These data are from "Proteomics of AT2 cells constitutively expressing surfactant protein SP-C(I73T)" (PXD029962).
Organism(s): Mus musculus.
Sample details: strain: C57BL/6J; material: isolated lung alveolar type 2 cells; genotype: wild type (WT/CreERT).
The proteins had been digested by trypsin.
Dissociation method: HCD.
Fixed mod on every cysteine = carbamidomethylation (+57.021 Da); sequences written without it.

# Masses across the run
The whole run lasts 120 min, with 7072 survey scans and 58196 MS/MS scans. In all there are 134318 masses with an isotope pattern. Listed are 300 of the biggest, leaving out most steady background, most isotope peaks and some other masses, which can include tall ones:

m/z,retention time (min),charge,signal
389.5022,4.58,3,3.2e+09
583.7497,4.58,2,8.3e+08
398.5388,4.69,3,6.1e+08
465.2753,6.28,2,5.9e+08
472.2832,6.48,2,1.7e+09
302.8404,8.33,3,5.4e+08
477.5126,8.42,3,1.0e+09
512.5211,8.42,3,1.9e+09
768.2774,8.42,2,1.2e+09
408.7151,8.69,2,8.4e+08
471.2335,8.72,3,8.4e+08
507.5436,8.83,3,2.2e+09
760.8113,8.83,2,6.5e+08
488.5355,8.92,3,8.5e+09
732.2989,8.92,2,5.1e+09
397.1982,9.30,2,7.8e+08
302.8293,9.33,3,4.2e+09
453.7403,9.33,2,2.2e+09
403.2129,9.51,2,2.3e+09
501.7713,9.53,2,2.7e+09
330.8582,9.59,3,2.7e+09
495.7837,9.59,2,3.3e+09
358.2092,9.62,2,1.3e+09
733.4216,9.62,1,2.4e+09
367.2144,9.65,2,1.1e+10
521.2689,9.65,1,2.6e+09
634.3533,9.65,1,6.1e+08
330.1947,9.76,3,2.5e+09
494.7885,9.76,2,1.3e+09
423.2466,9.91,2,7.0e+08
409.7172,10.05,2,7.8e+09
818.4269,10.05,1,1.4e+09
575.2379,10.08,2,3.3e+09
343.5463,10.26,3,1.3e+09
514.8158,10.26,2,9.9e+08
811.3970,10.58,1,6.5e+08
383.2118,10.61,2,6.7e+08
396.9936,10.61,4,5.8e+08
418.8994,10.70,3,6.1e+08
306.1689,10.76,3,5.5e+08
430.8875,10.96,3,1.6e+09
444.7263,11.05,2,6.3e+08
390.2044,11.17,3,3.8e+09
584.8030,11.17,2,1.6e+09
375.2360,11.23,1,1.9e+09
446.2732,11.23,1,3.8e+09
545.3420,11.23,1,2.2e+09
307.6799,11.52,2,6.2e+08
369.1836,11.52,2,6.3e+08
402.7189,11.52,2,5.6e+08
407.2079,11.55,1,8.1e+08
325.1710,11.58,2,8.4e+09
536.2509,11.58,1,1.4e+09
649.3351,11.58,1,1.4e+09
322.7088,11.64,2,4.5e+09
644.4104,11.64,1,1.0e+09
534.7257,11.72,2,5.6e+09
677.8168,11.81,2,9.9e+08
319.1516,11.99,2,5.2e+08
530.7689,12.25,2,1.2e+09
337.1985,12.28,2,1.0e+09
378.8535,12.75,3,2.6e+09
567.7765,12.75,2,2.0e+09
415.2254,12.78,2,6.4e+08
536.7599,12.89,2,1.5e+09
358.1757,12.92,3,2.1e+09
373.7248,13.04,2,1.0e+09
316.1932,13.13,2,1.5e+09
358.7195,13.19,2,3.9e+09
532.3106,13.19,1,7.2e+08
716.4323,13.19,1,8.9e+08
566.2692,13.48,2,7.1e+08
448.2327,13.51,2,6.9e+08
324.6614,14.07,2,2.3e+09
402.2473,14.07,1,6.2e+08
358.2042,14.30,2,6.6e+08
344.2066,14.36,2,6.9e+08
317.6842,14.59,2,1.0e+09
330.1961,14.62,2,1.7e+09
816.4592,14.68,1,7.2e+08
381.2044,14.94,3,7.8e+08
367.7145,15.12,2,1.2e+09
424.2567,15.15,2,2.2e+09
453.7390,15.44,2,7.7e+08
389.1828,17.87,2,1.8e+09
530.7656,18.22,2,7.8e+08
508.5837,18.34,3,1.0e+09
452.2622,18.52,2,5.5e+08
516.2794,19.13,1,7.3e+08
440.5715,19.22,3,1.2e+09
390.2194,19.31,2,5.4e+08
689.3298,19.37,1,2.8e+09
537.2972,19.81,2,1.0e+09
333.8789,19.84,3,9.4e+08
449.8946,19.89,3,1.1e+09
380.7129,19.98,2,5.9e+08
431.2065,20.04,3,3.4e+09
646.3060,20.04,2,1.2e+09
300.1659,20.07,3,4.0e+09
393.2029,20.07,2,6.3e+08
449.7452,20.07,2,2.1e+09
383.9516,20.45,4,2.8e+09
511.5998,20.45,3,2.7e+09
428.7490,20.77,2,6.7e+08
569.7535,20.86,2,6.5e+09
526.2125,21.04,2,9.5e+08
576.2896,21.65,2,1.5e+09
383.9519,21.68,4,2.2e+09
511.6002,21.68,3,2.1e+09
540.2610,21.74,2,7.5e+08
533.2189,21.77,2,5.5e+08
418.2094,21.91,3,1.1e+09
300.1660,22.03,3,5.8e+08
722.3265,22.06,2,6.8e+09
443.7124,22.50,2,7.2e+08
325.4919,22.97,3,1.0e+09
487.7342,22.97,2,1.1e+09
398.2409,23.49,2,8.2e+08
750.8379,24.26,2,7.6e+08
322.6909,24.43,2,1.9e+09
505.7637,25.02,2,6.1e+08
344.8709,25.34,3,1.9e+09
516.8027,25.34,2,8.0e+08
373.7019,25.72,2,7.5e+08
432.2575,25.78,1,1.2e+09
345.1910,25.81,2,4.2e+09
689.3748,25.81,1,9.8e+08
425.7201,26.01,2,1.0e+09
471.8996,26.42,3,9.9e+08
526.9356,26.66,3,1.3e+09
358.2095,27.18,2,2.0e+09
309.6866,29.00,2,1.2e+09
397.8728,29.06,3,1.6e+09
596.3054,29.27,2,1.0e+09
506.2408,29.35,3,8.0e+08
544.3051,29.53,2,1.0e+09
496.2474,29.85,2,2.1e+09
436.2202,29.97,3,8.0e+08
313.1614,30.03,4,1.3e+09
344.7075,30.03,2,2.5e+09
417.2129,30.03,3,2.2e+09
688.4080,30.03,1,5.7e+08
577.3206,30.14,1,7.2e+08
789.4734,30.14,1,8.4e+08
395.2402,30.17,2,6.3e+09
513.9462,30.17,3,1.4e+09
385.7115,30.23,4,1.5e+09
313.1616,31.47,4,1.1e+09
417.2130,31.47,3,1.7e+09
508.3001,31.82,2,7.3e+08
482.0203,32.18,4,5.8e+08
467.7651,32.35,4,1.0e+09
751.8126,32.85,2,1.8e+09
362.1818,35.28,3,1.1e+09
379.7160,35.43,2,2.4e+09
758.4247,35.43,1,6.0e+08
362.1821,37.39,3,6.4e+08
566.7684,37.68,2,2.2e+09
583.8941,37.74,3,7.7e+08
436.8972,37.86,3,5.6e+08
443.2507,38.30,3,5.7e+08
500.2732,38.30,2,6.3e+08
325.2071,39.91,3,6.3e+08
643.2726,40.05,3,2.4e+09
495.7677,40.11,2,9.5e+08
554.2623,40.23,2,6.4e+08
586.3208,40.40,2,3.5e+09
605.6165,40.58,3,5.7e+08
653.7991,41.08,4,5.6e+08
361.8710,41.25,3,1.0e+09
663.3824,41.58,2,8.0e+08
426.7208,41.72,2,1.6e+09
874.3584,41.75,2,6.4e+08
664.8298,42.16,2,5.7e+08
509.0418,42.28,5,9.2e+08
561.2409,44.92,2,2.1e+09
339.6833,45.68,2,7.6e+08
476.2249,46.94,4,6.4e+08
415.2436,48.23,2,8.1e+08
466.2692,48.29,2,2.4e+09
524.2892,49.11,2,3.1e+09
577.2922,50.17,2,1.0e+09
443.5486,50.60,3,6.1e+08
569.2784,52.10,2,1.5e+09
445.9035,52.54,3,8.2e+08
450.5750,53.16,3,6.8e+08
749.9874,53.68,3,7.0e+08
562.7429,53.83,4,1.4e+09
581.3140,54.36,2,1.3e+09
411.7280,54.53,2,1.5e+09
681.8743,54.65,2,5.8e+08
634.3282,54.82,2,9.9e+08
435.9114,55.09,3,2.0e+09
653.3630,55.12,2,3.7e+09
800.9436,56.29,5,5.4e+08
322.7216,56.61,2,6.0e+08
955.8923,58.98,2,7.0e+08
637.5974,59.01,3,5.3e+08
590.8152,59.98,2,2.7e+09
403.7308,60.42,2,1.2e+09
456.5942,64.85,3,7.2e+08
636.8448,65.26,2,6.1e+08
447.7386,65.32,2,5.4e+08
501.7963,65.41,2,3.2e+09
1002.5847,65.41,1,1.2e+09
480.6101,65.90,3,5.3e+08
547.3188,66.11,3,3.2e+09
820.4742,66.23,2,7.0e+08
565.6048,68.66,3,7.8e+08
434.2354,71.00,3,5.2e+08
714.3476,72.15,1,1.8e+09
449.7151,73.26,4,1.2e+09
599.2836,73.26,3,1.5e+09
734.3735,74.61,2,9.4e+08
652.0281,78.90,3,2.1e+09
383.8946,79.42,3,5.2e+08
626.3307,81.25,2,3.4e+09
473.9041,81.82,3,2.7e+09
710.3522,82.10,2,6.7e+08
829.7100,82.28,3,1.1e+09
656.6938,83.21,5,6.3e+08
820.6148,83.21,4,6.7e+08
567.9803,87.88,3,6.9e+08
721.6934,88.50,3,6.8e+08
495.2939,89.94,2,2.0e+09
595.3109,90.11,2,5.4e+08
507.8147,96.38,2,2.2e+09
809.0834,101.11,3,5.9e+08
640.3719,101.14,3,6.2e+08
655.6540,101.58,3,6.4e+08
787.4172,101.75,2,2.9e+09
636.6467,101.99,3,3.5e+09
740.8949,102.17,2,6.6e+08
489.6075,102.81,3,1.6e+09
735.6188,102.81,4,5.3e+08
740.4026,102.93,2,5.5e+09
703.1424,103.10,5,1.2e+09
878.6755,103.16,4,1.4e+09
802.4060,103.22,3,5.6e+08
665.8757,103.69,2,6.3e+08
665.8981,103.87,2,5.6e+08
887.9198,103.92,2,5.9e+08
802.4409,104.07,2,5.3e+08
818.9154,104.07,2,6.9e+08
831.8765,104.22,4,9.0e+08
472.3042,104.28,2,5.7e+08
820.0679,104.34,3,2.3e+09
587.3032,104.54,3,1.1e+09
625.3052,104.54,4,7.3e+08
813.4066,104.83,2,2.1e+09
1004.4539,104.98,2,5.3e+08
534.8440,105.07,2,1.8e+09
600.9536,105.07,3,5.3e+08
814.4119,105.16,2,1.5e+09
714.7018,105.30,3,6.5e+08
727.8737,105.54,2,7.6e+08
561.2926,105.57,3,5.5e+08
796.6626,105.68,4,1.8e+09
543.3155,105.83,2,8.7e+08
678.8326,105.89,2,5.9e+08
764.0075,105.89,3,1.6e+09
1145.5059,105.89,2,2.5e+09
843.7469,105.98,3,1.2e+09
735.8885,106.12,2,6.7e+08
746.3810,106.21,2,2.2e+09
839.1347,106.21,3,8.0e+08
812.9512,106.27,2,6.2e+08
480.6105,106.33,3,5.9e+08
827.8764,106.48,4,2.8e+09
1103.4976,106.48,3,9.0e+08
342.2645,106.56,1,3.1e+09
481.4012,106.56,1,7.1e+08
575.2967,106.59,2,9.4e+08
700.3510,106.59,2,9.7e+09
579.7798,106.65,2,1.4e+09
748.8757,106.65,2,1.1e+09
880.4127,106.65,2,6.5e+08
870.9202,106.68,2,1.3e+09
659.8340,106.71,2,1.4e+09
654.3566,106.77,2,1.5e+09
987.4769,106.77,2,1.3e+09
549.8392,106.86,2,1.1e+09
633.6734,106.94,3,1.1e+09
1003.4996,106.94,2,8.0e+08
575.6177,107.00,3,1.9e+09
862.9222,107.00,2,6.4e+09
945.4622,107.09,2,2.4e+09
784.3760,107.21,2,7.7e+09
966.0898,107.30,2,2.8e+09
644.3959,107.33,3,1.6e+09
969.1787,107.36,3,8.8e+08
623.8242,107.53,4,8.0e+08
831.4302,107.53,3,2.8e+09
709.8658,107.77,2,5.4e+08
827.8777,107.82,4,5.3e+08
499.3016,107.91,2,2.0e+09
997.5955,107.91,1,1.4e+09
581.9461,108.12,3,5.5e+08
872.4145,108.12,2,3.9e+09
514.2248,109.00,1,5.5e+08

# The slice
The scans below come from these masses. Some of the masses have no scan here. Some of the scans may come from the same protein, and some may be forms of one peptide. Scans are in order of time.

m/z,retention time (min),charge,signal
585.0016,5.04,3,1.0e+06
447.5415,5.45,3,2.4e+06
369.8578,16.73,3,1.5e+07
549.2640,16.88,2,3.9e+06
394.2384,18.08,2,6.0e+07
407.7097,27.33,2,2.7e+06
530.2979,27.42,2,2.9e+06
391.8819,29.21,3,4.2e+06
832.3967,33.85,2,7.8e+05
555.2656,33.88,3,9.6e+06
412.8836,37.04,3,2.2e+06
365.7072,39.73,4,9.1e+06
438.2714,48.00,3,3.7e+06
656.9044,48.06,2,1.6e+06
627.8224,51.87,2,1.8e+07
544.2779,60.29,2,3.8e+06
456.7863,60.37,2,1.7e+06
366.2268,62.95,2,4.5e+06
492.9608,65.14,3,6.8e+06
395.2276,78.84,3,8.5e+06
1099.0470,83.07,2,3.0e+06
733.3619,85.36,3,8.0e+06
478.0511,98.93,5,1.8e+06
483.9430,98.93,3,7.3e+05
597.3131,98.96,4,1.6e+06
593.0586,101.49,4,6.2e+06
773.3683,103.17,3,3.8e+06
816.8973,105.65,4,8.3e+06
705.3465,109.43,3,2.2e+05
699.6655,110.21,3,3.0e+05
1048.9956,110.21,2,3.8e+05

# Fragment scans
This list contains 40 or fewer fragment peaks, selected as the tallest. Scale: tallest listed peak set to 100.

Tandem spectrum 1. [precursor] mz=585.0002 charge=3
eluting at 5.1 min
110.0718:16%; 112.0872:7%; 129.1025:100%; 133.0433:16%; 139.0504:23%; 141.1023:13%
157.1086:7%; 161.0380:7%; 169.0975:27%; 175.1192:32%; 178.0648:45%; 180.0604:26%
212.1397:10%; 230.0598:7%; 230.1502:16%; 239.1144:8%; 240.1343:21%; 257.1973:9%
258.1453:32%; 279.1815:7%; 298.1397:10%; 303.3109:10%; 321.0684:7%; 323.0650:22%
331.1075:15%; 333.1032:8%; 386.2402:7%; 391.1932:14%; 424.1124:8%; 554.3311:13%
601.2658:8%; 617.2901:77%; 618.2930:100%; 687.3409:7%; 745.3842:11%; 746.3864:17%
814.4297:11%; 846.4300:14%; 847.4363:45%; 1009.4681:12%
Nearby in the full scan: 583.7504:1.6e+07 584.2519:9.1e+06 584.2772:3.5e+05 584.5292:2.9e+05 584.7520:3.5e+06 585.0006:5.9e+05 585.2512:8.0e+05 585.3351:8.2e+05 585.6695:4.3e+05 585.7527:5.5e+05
Peptide: not identified

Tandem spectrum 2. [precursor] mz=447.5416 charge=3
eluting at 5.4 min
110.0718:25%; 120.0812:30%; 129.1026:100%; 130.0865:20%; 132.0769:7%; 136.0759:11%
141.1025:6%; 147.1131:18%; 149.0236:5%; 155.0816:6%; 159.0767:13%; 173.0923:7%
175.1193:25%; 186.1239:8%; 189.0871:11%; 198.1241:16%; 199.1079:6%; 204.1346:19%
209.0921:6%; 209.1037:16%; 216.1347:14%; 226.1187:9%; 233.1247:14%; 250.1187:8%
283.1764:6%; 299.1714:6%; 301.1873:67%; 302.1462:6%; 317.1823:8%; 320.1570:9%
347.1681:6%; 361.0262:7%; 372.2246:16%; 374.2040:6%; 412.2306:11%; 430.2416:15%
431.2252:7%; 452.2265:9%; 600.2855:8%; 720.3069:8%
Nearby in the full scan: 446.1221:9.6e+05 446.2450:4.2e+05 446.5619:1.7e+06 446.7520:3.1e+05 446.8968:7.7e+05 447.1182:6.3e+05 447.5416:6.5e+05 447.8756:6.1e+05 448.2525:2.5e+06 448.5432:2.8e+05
Peptide: DKAHSEADDAPGK, very likely
From: EGF domain-specific O-linked N-acetylglucosamine transferase (Eogt, Q8BYW9)
Assignments: 110.0718 imm. H | 129.1026 y(1)-H2O | 130.0865 y(1)-NH3 | 147.1131 y(1) | 186.1239 y(2)-H2O | 204.1346 y(2) | 216.1347 a(2) | 226.1187 b(2)-H2O | 283.1764 y(3)-H2O | 301.1873 y(3) | 372.2246 y(4) | 452.2265 b(4)

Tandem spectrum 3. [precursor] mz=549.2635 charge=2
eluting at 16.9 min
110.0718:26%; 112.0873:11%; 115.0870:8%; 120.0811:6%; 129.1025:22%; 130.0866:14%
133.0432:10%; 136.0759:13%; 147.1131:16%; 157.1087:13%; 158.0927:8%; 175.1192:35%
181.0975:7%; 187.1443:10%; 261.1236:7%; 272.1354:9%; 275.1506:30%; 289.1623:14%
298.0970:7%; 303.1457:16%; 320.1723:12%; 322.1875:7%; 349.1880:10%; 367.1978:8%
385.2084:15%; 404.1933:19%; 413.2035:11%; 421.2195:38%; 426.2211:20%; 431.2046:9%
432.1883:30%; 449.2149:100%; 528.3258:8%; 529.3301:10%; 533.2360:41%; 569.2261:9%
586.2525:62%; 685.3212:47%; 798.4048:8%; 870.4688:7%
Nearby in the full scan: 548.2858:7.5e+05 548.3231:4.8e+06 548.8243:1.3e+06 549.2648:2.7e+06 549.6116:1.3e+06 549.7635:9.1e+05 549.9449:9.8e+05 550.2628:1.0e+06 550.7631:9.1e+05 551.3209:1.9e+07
Peptide: [Gln->pyro-Glu]-QSTIVCHNR, near certain
From: DNA damage-binding protein 1 (Ddb1, Q3U1J4)
Assignments: 110.0718 imm. H | 112.0873 imm. R-NH3 | 133.0432 imm. C(cam) | 157.1087 y(1)-H2O | 158.0927 y(1)-NH3 | 175.1192 y(1) | 272.1354 y(2)-NH3 | 289.1623 y(2) | 385.2084 a(4) | 413.2035 b(4) | 426.2211 y(3) | 569.2261 y(4)-NH3 | 586.2525 y(4) | 685.3212 y(5) | 798.4048 y(6)

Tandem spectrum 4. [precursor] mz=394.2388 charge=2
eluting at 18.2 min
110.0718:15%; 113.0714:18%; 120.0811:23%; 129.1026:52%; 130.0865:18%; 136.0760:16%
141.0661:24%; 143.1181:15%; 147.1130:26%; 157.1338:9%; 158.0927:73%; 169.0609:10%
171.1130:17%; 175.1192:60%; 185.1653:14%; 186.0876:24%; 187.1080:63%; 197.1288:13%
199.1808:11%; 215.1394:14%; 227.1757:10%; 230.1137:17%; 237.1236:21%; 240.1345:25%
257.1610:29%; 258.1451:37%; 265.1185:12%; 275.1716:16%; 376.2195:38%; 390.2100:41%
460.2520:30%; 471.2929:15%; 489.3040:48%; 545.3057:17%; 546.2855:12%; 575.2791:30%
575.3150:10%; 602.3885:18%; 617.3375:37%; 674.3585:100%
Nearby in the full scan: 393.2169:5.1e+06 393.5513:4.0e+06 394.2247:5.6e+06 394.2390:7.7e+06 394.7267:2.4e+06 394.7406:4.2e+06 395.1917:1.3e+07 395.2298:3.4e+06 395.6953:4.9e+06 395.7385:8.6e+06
Peptide: NAILTQK, near certain
From: Dimethylaniline monooxygenase [N-oxide-forming] 2 (Fmo2, Q8K2I3)
Assignments: 129.1026 y(1)-H2O | 130.0865 y(1)-NH3 | 147.1130 y(1) | 158.0927 a(2) | 169.0609 b(2)-NH3 | 186.0876 b(2) | 257.1610 y(2)-H2O | 258.1451 y(2)-NH3 | 275.1716 y(2) | 376.2195 y(3) | 471.2929 y(4)-H2O | 489.3040 y(4) | 602.3885 y(5)

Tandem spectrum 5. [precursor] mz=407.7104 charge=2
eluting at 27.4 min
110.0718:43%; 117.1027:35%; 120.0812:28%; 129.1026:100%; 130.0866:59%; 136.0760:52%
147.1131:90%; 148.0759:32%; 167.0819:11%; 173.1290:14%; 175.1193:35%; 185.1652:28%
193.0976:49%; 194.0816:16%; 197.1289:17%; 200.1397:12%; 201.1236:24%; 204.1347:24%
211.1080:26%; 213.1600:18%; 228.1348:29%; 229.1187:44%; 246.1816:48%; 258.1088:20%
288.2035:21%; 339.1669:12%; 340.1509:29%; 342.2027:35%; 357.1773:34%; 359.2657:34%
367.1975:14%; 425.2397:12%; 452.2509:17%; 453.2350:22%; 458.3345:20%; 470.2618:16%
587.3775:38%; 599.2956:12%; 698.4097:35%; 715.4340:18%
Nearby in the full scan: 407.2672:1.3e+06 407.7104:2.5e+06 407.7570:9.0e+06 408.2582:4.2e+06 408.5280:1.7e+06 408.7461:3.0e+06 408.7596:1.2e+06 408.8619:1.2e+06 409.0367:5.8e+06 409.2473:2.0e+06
Peptide: unknown
Several fragments fit a peptide of similar m/z: VQEVLVK (2+), giving 147.1131 y(1) | 228.1348 b(2) | 246.1816 y(2) | 357.1773 b(3) | 359.2657 y(3) | 458.3345 y(4) | 587.3775 y(5) | 715.4340 y(6)

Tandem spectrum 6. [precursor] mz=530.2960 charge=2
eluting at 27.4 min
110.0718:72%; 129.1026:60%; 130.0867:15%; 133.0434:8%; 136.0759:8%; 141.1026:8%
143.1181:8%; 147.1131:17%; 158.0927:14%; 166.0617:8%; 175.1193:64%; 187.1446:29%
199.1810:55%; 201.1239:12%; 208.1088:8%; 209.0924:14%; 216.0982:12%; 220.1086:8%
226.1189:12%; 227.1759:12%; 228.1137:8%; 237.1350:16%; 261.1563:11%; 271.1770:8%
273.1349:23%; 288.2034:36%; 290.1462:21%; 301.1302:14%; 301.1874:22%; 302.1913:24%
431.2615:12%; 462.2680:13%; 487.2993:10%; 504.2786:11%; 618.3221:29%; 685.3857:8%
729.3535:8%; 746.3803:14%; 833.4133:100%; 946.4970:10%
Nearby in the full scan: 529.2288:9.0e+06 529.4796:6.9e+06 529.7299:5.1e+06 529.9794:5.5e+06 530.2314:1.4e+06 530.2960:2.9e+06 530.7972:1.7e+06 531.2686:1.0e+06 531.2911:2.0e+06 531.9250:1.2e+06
Peptide: LLSQNSEIR, near certain
From: Radial spoke head 14 homolog (Rsph14, Q9D3W1)
Assignments: 158.0927 y(1)-NH3 | 175.1193 y(1) | 199.1810 a(2) | 201.1239 internal LS | 216.0982 internal SQ | 227.1759 b(2) | 271.1770 y(2)-NH3 | 288.2034 y(2) | 504.2786 y(4) | 618.3221 y(5) | 729.3535 y(6)-NH3 | 746.3803 y(6) | 833.4133 y(7) | 946.4970 y(8)

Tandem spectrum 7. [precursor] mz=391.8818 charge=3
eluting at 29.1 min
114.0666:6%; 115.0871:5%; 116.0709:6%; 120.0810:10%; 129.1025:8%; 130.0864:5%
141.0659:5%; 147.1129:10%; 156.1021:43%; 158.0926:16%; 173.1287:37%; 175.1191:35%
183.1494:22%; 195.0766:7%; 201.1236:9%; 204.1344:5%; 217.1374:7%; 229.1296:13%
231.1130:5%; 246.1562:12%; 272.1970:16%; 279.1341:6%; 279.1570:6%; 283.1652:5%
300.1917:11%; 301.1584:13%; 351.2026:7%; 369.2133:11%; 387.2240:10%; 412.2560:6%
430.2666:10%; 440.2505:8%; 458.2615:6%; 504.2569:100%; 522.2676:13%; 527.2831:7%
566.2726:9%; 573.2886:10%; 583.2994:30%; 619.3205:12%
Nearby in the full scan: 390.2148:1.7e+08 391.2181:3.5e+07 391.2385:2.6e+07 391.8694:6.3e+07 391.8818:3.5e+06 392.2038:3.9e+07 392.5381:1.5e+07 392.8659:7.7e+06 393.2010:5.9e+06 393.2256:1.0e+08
Peptide: none found

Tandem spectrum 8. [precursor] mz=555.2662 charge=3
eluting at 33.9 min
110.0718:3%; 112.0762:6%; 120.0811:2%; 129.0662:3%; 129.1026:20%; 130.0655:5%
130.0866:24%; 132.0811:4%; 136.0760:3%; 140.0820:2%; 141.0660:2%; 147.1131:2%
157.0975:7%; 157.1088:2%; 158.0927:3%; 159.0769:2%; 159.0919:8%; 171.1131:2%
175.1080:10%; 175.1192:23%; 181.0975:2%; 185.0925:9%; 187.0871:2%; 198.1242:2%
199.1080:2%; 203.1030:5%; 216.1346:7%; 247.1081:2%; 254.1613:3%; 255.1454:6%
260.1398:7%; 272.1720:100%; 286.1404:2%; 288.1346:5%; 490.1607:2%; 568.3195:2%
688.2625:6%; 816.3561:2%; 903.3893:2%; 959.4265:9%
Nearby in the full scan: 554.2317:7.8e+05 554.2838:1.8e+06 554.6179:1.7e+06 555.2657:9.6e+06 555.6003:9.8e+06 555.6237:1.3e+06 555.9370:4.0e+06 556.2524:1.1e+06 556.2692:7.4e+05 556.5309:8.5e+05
Peptide: TTTWSKPTMQDDPR, very likely
From: E3 ubiquitin-protein ligase NEDD4 (Nedd4, P46935)
Assignments: 157.1088 y(1)-H2O | 158.0927 y(1)-NH3 | 159.0919 imm. W | 171.1131 internal PT-CO | 175.1080 a(2) | 175.1192 y(1) | 181.0975 internal PT-H2O | 185.0925 b(2)-H2O | 198.1242 internal SK-H2O | 199.1080 internal PT | 203.1030 b(2) | 216.1346 internal SK | 254.1613 y(2)-H2O | 255.1454 y(2)-NH3 | 260.1398 internal TW-CO | 272.1720 y(2) | 286.1404 b(3)-H2O | 288.1346 internal TW | 490.1607 internal MQDD | 688.2625 internal PTMQDD | 959.4265 y(8)

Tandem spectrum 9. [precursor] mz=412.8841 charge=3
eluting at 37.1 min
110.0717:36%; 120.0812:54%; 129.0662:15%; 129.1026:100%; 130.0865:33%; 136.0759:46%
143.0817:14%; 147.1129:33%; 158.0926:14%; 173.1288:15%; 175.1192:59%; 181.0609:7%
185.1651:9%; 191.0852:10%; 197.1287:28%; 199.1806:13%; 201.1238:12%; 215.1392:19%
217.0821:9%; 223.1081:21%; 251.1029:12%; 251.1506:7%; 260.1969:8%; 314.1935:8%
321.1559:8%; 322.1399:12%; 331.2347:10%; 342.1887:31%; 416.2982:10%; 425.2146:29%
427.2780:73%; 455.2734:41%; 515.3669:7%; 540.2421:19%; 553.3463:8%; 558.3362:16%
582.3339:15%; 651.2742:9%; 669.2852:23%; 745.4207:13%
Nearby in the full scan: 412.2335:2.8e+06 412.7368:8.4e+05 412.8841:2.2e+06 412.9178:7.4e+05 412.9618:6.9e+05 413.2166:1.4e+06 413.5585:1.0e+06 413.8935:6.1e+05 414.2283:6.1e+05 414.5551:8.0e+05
Peptide: RANILEDSYR, near certain
From: E3 ubiquitin-protein ligase NEDD4 (Nedd4, P46935)
Assignments: 136.0759 imm. Y | 158.0926 y(1)-NH3 | 175.1192 y(1) | 314.1935 a(3) | 321.1559 y(2)-NH3 | 342.1887 b(3) | 425.2146 y(3) | 427.2780 a(4) | 455.2734 b(4) | 540.2421 y(4) | 651.2742 y(5)-H2O | 669.2852 y(5)

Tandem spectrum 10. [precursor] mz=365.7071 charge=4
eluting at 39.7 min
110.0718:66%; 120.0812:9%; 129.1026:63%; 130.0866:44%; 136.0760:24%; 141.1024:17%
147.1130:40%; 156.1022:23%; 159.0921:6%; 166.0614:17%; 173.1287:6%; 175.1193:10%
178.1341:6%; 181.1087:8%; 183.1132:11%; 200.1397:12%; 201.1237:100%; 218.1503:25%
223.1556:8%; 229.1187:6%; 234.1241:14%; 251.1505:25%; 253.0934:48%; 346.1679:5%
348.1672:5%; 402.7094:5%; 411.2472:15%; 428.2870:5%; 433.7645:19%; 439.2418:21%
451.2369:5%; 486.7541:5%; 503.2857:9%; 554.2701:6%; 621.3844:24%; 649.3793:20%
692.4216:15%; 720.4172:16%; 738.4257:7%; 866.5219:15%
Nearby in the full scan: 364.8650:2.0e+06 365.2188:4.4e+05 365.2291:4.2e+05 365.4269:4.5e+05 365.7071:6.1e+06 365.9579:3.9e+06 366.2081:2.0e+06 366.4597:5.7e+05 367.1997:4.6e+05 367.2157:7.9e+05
Peptide: DIIHDPGRGAPLAK, very likely
From: Large ribosomal subunit protein uL2 (Rpl8, P62918)
Assignments: 110.0718 imm. H | 129.1026 y(1)-H2O | 130.0866 y(1)-NH3 | 147.1130 y(1) | 200.1397 y(2)-H2O | 201.1237 a(2) | 218.1503 y(2) | 223.1556 internal IH-CO | 229.1187 b(2) | 251.1505 internal IH | 253.0934 internal HD | 428.2870 y(4) | 433.7645 y(9)++ | 439.2418 internal PGRGA | 866.5219 y(9)

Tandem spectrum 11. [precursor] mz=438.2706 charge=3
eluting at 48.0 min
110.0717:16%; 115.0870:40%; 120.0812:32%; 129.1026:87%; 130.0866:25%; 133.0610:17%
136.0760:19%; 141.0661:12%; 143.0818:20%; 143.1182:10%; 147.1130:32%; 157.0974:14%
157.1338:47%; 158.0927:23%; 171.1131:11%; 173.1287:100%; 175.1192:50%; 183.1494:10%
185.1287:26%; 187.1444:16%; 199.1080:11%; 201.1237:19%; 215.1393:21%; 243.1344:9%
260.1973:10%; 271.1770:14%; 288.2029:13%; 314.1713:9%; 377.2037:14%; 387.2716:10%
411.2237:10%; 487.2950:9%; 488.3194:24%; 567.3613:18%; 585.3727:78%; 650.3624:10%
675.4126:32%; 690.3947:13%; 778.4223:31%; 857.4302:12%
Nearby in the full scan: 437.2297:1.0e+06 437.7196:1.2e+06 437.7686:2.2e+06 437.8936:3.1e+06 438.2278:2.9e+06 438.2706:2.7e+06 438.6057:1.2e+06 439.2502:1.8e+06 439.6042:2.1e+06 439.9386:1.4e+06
Peptide: KVTLGTQPTVLR, very likely
From: DNA damage-binding protein 1 (Ddb1, Q3U1J4)
Assignments: 158.0927 y(1)-NH3 | 175.1192 y(1) | 271.1770 y(2)-NH3 | 288.2029 y(2) | 387.2716 y(3) | 488.3194 y(4) | 567.3613 y(5)-H2O | 585.3727 y(5)

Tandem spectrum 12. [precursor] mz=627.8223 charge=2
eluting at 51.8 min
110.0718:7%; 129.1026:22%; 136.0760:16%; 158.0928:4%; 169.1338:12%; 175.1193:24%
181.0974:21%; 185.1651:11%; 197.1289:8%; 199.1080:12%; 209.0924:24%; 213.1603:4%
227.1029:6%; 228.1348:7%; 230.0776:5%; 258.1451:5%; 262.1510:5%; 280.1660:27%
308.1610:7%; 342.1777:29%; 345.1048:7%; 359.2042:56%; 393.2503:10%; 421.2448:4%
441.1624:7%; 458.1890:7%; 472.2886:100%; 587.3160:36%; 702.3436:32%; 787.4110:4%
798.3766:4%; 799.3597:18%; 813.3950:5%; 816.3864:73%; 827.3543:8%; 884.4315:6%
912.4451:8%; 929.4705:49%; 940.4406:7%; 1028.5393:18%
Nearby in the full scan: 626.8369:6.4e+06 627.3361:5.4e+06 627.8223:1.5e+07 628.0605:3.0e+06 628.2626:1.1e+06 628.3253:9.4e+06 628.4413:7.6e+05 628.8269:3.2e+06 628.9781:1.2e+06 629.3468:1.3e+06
Peptide: EPVLNDDLPSR, near certain
From: Dimethylaniline monooxygenase [N-oxide-forming] 2 (Fmo2, Q8K2I3)
Assignments: 158.0928 y(1)-NH3 | 169.1338 internal PV-CO | 175.1193 y(1) | 185.1651 internal VL-CO | 197.1289 internal PV | 199.1080 a(2) | 209.0924 b(2)-H2O | 213.1603 internal VL | 227.1029 b(2) | 228.1348 internal LN | 230.0776 internal ND | 262.1510 y(2) | 308.1610 b(3)-H2O | 342.1777 y(3)-NH3 | 345.1048 internal NDD | 359.2042 y(3) | 421.2448 b(4)-H2O | 458.1890 internal LNDD | 472.2886 y(4) | 587.3160 y(5) | 702.3436 y(6) | 798.3766 y(7)-H2O | 799.3597 y(7)-NH3 | 816.3864 y(7) | 912.4451 y(8)-NH3 | 929.4705 y(8) | 1028.5393 y(9)

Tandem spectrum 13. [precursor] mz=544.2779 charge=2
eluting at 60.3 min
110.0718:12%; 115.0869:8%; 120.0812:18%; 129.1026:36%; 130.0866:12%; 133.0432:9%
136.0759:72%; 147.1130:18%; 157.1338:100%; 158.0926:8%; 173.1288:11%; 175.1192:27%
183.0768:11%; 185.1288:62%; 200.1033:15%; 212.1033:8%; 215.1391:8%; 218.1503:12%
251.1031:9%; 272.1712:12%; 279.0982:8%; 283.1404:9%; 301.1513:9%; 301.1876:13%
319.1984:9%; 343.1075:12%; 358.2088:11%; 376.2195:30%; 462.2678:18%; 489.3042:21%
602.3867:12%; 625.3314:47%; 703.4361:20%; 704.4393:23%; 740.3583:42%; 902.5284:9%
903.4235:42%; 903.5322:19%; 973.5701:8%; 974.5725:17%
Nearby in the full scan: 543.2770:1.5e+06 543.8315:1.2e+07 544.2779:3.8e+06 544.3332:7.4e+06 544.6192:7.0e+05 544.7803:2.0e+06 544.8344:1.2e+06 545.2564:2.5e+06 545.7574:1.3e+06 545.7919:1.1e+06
Peptide: ALYDYSSLR, near certain
From: EGF domain-specific O-linked N-acetylglucosamine transferase (Eogt, Q8BYW9)
Assignments: 136.0759 imm. Y | 157.1338 a(2) | 158.0926 y(1)-NH3 | 175.1192 y(1) | 185.1288 b(2) | 251.1031 internal YS | 279.0982 internal YD | 358.2088 y(3)-NH3 | 462.2678 y(4) | 625.3314 y(5) | 740.3583 y(6) | 903.4235 y(7)
Looks chimeric with: IAAQTLLGTAK (2+), giving 147.1130 y(1) | 218.1503 y(2) | 319.1984 y(3) | 376.2195 y(4) | 489.3042 y(5) | 602.3867 y(6) | 703.4361 y(7) | 902.5284 y(9) | 973.5701 y(10)

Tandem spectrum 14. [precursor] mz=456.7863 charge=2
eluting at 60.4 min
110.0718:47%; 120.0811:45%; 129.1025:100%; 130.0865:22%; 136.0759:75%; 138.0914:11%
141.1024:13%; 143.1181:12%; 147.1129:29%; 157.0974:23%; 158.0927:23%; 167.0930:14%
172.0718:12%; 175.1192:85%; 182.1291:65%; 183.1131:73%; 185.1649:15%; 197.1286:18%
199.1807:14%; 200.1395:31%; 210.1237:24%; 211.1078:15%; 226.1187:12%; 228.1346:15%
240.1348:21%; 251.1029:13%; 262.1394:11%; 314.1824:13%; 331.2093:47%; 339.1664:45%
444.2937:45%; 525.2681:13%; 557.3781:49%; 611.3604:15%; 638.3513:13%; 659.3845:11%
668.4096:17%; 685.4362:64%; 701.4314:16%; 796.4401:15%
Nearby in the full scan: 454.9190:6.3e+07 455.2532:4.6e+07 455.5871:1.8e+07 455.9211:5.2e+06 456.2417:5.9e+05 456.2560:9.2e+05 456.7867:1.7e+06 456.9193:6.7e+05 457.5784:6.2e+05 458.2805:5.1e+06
Peptide: QVQLLGVR, near certain
From: Single-strand selective monofunctional uracil DNA glycosylase (Smug1, Q6P5C5)
Assignments: 158.0927 y(1)-NH3 | 175.1192 y(1) | 200.1395 a(2) | 210.1237 b(2)-H2O | 211.1078 b(2)-NH3 | 228.1346 b(2) | 314.1824 y(3)-NH3 | 331.2093 y(3) | 339.1664 b(3)-NH3 | 444.2937 y(4) | 557.3781 y(5) | 668.4096 y(6)-NH3 | 685.4362 y(6)

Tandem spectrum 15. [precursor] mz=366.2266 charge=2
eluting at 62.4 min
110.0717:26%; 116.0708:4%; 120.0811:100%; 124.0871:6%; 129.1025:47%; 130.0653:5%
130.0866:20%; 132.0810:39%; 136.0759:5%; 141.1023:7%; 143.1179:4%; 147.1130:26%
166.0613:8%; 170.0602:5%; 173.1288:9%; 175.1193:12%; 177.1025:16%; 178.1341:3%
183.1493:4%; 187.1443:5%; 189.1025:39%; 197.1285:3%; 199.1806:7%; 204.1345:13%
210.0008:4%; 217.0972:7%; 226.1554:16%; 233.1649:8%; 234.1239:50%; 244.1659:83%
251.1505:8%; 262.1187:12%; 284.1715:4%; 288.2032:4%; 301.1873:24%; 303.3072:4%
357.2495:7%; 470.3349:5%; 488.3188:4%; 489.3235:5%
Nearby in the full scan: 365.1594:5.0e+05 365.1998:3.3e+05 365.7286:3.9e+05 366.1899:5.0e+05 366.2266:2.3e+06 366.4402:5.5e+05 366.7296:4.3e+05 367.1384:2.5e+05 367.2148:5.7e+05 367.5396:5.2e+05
Peptide: unassigned

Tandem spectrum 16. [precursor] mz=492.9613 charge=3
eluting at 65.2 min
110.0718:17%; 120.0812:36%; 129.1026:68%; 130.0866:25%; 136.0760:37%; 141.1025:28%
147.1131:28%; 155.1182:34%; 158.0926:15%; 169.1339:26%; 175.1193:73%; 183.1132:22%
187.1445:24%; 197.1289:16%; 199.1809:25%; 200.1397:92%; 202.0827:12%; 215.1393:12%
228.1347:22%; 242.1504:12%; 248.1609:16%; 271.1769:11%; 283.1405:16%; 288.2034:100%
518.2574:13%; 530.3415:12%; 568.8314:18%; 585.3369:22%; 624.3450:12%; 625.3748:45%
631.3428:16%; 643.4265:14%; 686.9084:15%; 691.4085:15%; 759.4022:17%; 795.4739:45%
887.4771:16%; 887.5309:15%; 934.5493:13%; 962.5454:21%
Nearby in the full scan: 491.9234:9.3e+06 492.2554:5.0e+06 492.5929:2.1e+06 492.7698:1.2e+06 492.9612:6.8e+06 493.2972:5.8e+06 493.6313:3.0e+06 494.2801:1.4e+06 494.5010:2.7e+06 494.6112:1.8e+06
Peptide: NIIQGRPLPAELR, near certain
From: TBC1 domain family member 23 (Tbc1d23, Q8K0F1)
Assignments: 158.0926 y(1)-NH3 | 175.1193 y(1) | 200.1397 a(2) | 228.1347 b(2) | 242.1504 internal IQ | 271.1769 y(2)-NH3 | 288.2034 y(2) | 568.8314 y(10)++ | 585.3369 y(5) | 625.3748 y(11)++ | 795.4739 y(7) | 934.5493 y(8)-NH3

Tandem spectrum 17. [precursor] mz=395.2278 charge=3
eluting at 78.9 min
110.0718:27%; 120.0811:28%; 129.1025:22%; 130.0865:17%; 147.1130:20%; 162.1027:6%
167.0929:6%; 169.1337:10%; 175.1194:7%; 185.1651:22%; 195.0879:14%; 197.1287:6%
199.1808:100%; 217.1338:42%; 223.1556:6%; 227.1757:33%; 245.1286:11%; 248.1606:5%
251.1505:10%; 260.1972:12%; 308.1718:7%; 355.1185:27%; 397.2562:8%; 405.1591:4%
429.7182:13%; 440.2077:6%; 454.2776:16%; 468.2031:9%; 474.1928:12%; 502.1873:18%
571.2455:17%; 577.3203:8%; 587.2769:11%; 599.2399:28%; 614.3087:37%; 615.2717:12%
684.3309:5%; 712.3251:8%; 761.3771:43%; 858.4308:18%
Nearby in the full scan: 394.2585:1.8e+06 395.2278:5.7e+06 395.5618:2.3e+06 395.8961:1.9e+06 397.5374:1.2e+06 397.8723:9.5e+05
Peptide: LIVPFCGHIK, near certain
From: Galectin-related protein (Lgalsl, Q8VED9)
Assignments: 110.0718 imm. H | 120.0811 imm. F | 129.1025 y(1)-H2O | 130.0865 y(1)-NH3 | 147.1130 y(1) | 167.0929 internal GH-CO | 169.1337 internal VP-CO | 195.0879 internal GH | 197.1287 internal VP | 199.1808 a(2) | 217.1338 internal PF-CO | 223.1556 internal HI-CO | 227.1757 b(2) | 245.1286 internal PF | 251.1505 internal HI | 260.1972 y(2) | 308.1718 internal GHI | 355.1185 internal CGH | 397.2562 y(3) | 405.1591 internal PFC | 429.7182 y(7)++ | 454.2776 y(4) | 468.2031 internal CGHI | 502.1873 internal FCGH | 599.2399 internal PFCGH | 614.3087 y(5) | 712.3251 internal PFCGHI | 761.3771 y(6) | 858.4308 y(7)

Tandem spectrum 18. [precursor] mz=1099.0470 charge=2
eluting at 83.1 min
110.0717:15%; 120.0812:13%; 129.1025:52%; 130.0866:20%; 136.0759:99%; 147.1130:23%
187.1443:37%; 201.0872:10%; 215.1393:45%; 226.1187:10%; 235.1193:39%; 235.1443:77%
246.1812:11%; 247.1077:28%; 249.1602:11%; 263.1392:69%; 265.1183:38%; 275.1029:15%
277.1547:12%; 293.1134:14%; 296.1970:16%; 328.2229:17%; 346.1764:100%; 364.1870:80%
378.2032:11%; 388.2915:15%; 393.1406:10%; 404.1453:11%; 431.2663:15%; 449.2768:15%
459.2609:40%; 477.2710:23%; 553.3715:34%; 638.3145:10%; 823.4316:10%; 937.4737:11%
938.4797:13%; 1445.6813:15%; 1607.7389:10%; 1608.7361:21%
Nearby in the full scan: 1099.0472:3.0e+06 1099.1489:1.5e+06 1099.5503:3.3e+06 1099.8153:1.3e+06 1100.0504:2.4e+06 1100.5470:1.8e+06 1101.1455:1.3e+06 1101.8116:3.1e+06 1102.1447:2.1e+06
Peptide: YVTLIYTNYENGKNDYVK, near certain
From: Glutathione S-transferase P 1 (Gstp1, P19157)
Assignments: 129.1025 y(1)-H2O | 130.0866 y(1)-NH3 | 136.0759 imm. Y | 147.1130 y(1) | 187.1443 internal TL-CO | 215.1393 internal TL | 235.1443 a(2) | 246.1812 y(2) | 247.1077 internal YT-H2O | 249.1602 internal IY-CO | 263.1392 b(2) | 265.1183 internal YT | 275.1029 internal YE-H2O | 277.1547 internal IY | 293.1134 internal YE | 328.2229 internal TLI | 346.1764 b(3)-H2O | 364.1870 b(3) | 378.2032 internal IYT | 393.1406 internal NDY | 449.2768 a(4) | 459.2609 b(4)-H2O | 477.2710 b(4) | 638.3145 y(5) | 823.4316 y(7) | 937.4737 y(8) | 1607.7389 y(13)

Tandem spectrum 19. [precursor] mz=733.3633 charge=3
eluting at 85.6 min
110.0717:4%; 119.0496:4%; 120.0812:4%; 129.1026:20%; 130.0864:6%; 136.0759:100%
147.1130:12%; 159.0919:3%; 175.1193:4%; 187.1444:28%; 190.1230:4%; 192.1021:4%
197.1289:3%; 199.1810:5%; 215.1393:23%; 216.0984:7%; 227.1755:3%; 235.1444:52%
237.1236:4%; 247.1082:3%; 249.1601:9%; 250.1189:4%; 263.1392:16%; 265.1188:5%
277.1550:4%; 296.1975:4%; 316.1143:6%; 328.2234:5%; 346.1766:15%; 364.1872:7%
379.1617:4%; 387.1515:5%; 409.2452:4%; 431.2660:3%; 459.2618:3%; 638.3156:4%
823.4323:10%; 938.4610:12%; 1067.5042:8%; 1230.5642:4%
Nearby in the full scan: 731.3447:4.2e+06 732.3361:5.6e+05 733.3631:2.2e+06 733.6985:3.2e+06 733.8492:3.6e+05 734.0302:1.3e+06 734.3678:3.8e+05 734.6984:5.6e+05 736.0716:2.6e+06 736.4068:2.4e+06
Compared with scan 18, this peptide measures about 0.99 Da heavier. Recurring here: scan 18's b(2), b(3), y(1), y(5) and y(7). Shifted by that mass: that scan's y(8) to 938.4610.
Peptide: YVTLIYTNYEN[Deamidated]GKNDYVK, near certain
From: Glutathione S-transferase P 1 (Gstp1, P19157)
Assignments: 129.1026 y(1)-H2O | 130.0864 y(1)-NH3 | 136.0759 imm. Y | 147.1130 y(1) | 187.1444 internal TL-CO | 197.1289 internal TL-H2O | 199.1810 internal LI-CO | 215.1393 internal TL | 216.0984 internal TN | 227.1755 internal LI | 235.1444 a(2) | 237.1236 internal YT-CO | 247.1082 internal YT-H2O | 249.1601 internal IY-CO | 263.1392 b(2) | 265.1188 internal YT | 277.1550 internal IY | 328.2234 internal TLI | 346.1766 b(3)-H2O | 364.1872 b(3) | 379.1617 internal YTN | 409.2452 y(3) | 459.2618 b(4)-H2O | 638.3156 y(5) | 823.4323 y(7) | 938.4610 y(8) | 1067.5042 y(9) | 1230.5642 y(10)

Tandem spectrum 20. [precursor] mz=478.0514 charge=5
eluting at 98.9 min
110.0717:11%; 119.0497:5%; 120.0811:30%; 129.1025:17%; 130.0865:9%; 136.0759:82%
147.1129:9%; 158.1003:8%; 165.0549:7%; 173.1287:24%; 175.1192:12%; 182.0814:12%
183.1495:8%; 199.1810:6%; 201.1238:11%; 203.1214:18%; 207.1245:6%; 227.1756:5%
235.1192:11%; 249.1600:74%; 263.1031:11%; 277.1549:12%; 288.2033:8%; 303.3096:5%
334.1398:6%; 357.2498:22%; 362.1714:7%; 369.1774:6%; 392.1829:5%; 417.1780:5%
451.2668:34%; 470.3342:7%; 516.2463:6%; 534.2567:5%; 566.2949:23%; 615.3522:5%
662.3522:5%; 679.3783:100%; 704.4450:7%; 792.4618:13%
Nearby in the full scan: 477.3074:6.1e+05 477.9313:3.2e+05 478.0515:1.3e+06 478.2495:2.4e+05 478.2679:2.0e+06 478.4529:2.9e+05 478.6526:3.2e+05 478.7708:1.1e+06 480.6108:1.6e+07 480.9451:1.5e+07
Peptide: TVFDAVMVCSGHHIQPHLPLK, very likely
From: Dimethylaniline monooxygenase [N-oxide-forming] 2 (Fmo2, Q8K2I3)
Assignments: 110.0717 imm. H | 120.0811 imm. F | 129.1025 y(1)-H2O | 130.0865 y(1)-NH3 | 147.1129 y(1) | 173.1287 a(2) | 201.1238 b(2) | 334.1398 internal FDA | 357.2498 y(3) | 362.1714 internal VFD | 417.1780 internal DAVM | 470.3342 y(4) | 516.2463 b(5)-H2O | 534.2567 b(5) | 704.4450 y(6)
Looks chimeric with: YILDYLR (2+), giving 175.1192 y(1) | 277.1549 b(2) | 288.2033 y(2) | 451.2668 y(3) | 566.2949 y(4) | 679.3783 y(5) | 792.4618 y(6)

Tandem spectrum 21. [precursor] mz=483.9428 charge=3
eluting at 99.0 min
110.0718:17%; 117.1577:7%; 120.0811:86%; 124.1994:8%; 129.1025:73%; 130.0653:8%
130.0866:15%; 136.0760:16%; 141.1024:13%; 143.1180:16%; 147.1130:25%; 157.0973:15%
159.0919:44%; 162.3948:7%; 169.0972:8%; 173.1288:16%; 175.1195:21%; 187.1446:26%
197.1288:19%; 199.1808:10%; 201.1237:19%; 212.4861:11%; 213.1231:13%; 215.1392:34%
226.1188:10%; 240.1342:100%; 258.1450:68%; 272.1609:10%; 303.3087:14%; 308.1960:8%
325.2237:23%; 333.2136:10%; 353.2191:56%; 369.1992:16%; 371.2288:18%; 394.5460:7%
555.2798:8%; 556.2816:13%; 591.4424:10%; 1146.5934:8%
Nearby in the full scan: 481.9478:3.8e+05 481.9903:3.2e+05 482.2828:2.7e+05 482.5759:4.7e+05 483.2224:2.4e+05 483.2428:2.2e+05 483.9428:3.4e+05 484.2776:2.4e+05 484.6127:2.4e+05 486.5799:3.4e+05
Peptide: none found

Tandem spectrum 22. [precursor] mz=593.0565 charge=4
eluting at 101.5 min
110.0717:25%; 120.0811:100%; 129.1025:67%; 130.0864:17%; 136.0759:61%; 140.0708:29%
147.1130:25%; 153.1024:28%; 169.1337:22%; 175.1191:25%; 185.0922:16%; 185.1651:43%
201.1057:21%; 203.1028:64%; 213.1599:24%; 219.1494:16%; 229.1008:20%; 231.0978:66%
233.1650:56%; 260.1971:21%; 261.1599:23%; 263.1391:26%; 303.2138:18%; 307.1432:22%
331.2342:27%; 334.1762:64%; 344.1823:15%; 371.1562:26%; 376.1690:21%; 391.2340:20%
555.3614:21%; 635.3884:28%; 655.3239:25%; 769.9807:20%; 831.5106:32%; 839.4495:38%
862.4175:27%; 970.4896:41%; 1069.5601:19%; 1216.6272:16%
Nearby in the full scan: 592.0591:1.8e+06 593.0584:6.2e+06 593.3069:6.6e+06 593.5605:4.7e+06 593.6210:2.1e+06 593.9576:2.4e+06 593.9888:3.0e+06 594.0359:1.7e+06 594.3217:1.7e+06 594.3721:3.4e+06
Peptide: TELFIAAEGIHTGQFVYCGKK, toss-up
From: Large ribosomal subunit protein uL2 (Rpl8, P62918), if the peptide is right
Assignments: 110.0717 imm. H | 120.0811 imm. F | 129.1025 y(1)-H2O | 130.0864 y(1)-NH3 | 136.0759 imm. Y | 147.1130 y(1) | 203.1028 a(2) | 231.0978 b(2) | 344.1823 b(3) | 655.3239 y(5)

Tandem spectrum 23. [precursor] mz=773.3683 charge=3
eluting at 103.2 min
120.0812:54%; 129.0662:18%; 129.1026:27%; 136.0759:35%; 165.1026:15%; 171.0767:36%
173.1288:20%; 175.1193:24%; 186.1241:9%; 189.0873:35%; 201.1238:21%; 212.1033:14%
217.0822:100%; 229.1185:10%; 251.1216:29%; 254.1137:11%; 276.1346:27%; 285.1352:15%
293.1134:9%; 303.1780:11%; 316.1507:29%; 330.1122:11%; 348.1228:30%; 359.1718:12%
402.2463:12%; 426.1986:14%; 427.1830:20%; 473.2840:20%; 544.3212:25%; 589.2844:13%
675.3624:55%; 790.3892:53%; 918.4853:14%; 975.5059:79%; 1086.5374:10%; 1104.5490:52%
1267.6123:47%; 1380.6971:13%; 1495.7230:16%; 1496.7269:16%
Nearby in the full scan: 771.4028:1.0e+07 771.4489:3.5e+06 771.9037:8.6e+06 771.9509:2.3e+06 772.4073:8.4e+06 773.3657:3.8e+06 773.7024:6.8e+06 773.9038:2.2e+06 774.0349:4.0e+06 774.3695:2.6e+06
Peptide: TDMFQTVDLYEGKDMAAVQR, near certain
From: Transgelin (Tagln, P37804)
Assignments: 120.0812 imm. F | 136.0759 imm. Y | 173.1288 internal TV-CO | 175.1193 y(1) | 186.1241 internal GK | 189.0873 a(2) | 201.1238 internal TV | 217.0822 b(2) | 229.1185 internal DL | 276.1346 internal FQ | 293.1134 internal YE | 303.1780 y(2) | 316.1507 internal TVD | 330.1122 b(3)-H2O | 348.1228 b(3) | 402.2463 y(3) | 473.2840 y(4) | 544.3212 y(5) | 675.3624 y(6) | 790.3892 y(7) | 918.4853 y(8) | 975.5059 y(9) | 1086.5374 y(10)-H2O | 1104.5490 y(10) | 1267.6123 y(11) | 1380.6971 y(12) | 1495.7230 y(13) | 1496.7269 y(13) 13C

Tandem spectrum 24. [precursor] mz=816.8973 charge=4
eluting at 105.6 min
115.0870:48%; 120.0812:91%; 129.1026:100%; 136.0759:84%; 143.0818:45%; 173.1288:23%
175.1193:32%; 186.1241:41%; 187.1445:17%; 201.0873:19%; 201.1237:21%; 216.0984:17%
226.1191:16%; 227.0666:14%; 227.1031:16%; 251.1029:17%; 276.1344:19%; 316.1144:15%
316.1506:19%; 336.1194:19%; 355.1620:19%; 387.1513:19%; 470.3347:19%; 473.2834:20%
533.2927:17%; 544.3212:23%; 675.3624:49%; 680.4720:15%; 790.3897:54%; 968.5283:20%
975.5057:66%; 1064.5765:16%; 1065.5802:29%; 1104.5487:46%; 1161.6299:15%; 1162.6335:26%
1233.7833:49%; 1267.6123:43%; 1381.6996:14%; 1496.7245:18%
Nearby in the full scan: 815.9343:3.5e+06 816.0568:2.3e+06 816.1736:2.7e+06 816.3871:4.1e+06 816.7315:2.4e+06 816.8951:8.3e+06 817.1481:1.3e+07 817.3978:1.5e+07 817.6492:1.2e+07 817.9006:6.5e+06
Against scan 23, the neutral mass is about 946.48 Da heavier. Shared peaks include scan 23's y(1), y(4), y(5), y(6), y(7), y(9), y(10) and y(11).
Peptide: AAEDYGVIKTDMFQTVDLYEGKDMAAVQR, very likely
From: Transgelin (Tagln, P37804)
Assignments: 115.0870 a(2) | 120.0812 imm. F | 136.0759 imm. Y | 143.0818 b(2) | 173.1288 internal TV-CO | 175.1193 y(1) | 186.1241 internal GK | 201.0873 internal AE | 201.1237 internal TV | 276.1344 internal FQ | 316.1144 internal AED | 316.1506 internal TVD | 336.1194 internal DYG | 387.1513 b(4) | 473.2834 y(4) | 544.3212 y(5) | 675.3624 y(6) | 790.3897 y(7) | 975.5057 y(9) | 1104.5487 y(10) | 1267.6123 y(11)

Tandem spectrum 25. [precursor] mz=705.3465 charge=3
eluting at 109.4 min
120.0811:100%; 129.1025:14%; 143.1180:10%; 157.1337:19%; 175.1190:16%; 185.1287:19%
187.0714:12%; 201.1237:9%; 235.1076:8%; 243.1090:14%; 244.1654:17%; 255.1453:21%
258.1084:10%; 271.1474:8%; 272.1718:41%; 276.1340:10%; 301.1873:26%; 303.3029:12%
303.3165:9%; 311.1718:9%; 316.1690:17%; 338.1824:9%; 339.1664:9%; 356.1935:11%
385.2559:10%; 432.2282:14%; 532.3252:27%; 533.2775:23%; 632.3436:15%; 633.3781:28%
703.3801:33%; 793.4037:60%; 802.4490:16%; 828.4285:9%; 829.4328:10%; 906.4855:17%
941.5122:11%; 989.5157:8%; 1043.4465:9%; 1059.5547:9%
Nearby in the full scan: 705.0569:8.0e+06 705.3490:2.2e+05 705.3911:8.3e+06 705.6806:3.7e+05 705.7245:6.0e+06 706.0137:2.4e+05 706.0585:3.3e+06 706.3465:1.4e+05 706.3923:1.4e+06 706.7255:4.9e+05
Peptide: QNLFQEADDFLCTFLPR, very likely
From: Proteasome activator complex subunit 2 (Psme2, P97372)
Assignments: 120.0811 imm. F | 175.1190 y(1) | 187.0714 internal AD | 243.1090 b(2) | 255.1453 y(2)-NH3 | 258.1084 internal QE | 272.1718 y(2) | 276.1340 internal FQ | 338.1824 b(3)-H2O | 339.1664 b(3)-NH3 | 356.1935 b(3) | 385.2559 y(3) | 532.3252 y(4) | 633.3781 y(5) | 793.4037 y(6) | 906.4855 y(7) | 1043.4465 b(9)-H2O

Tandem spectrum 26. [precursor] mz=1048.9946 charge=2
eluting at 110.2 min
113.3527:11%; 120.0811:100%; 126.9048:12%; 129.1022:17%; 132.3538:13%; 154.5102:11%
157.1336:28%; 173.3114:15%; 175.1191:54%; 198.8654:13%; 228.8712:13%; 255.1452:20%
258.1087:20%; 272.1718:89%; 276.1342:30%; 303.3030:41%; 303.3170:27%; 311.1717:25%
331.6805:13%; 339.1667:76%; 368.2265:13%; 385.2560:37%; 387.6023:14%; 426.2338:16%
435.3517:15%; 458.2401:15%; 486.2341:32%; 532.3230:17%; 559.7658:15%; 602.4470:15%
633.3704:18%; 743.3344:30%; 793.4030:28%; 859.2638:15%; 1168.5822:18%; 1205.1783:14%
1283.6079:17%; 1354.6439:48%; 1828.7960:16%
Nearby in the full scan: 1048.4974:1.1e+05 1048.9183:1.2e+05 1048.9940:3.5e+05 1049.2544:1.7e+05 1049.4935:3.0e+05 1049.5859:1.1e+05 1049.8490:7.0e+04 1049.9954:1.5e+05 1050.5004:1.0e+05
Relative to scan 25, the neutral mass is about 17.04 Da lighter. The peaks in common include that scan's y(1), y(2), y(3), y(4), y(5) and y(6).
Peptide: [Gln->pyro-Glu]-QNLFQEADDFLCTFLPR, near certain
From: Proteasome activator complex subunit 2 (Psme2, P97372)
Assignments: 120.0811 imm. F | 175.1191 y(1) | 255.1452 y(2)-NH3 | 258.1087 internal QE | 272.1718 y(2) | 276.1342 internal FQ | 311.1717 a(3) | 339.1667 b(3) | 368.2265 y(3)-NH3 | 385.2560 y(3) | 458.2401 a(4) | 486.2341 b(4) | 532.3230 y(4) | 633.3704 y(5) | 743.3344 b(6) | 793.4030 y(6) | 1168.5822 y(9) | 1283.6079 y(10) | 1354.6439 y(11)

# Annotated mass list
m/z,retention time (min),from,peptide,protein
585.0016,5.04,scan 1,unassigned,-
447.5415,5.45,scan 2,DKAHSEADDAPGK,Eogt
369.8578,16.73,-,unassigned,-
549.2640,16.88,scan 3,[Gln->pyro-Glu]-QSTIVCHNR,Ddb1
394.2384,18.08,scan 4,NAILTQK,Fmo2
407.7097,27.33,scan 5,unassigned,-
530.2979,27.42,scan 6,LLSQNSEIR,Rsph14
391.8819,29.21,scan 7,unassigned,-
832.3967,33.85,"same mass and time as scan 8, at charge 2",TTTWSKPTMQDDPR,Nedd4
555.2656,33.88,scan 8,TTTWSKPTMQDDPR,Nedd4
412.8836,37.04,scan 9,RANILEDSYR,Nedd4
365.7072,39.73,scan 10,DIIHDPGRGAPLAK,Rpl8
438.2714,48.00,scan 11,KVTLGTQPTVLR,Ddb1
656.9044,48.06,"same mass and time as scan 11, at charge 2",KVTLGTQPTVLR,Ddb1
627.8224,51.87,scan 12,EPVLNDDLPSR,Fmo2
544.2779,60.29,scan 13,ALYDYSSLR,Eogt
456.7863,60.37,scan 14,QVQLLGVR,Smug1
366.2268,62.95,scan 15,unassigned,-
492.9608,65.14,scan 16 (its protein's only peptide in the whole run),NIIQGRPLPAELR,Tbc1d23 (rests on one peptide)
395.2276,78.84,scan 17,LIVPFCGHIK,Lgalsl
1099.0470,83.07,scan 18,YVTLIYTNYENGKNDYVK,Gstp1
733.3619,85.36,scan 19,YVTLIYTNYEN[Deamidated]GKNDYVK,Gstp1
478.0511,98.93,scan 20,TVFDAVMVCSGHHIQPHLPLK,Fmo2
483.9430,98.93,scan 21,unassigned,-
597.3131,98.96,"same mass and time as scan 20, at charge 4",TVFDAVMVCSGHHIQPHLPLK,Fmo2
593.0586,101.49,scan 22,TELFIAAEGIHTGQFVYCGKK (uncertain),"Rpl8, if the peptide is right"
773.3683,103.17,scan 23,TDMFQTVDLYEGKDMAAVQR,Tagln
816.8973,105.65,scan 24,AAEDYGVIKTDMFQTVDLYEGKDMAAVQR,Tagln
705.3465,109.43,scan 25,QNLFQEADDFLCTFLPR,Psme2
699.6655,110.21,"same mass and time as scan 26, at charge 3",[Gln->pyro-Glu]-QNLFQEADDFLCTFLPR,Psme2
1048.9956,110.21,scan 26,[Gln->pyro-Glu]-QNLFQEADDFLCTFLPR,Psme2

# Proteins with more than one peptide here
- Scans 2 and 13: 2 peptides of EGF domain-specific O-linked N-acetylglucosamine transferase (Eogt, Q8BYW9). These scans cover residues 20-41 of its 527 residues.
- Scans 3 and 11: 2 peptides of DNA damage-binding protein 1 (Ddb1, Q3U1J4). These scans cover residues 255-263 and 628-639 of its 1140 residues.
- Scans 4, 12 and 20: 3 peptides of Dimethylaniline monooxygenase [N-oxide-forming] 2 (Fmo2, Q8K2I3). These scans cover residues 138-158, 281-291 and 486-492 of its 535 residues.
- Scans 8 and 9: 2 peptides of E3 ubiquitin-protein ligase NEDD4 (Nedd4, P46935). These scans cover residues 430-443 and 536-545 of its 887 residues.
- Scans 23 and 24: 2 peptides of Transgelin (Tagln, P37804). These scans cover residues 100-128 of its 201 residues.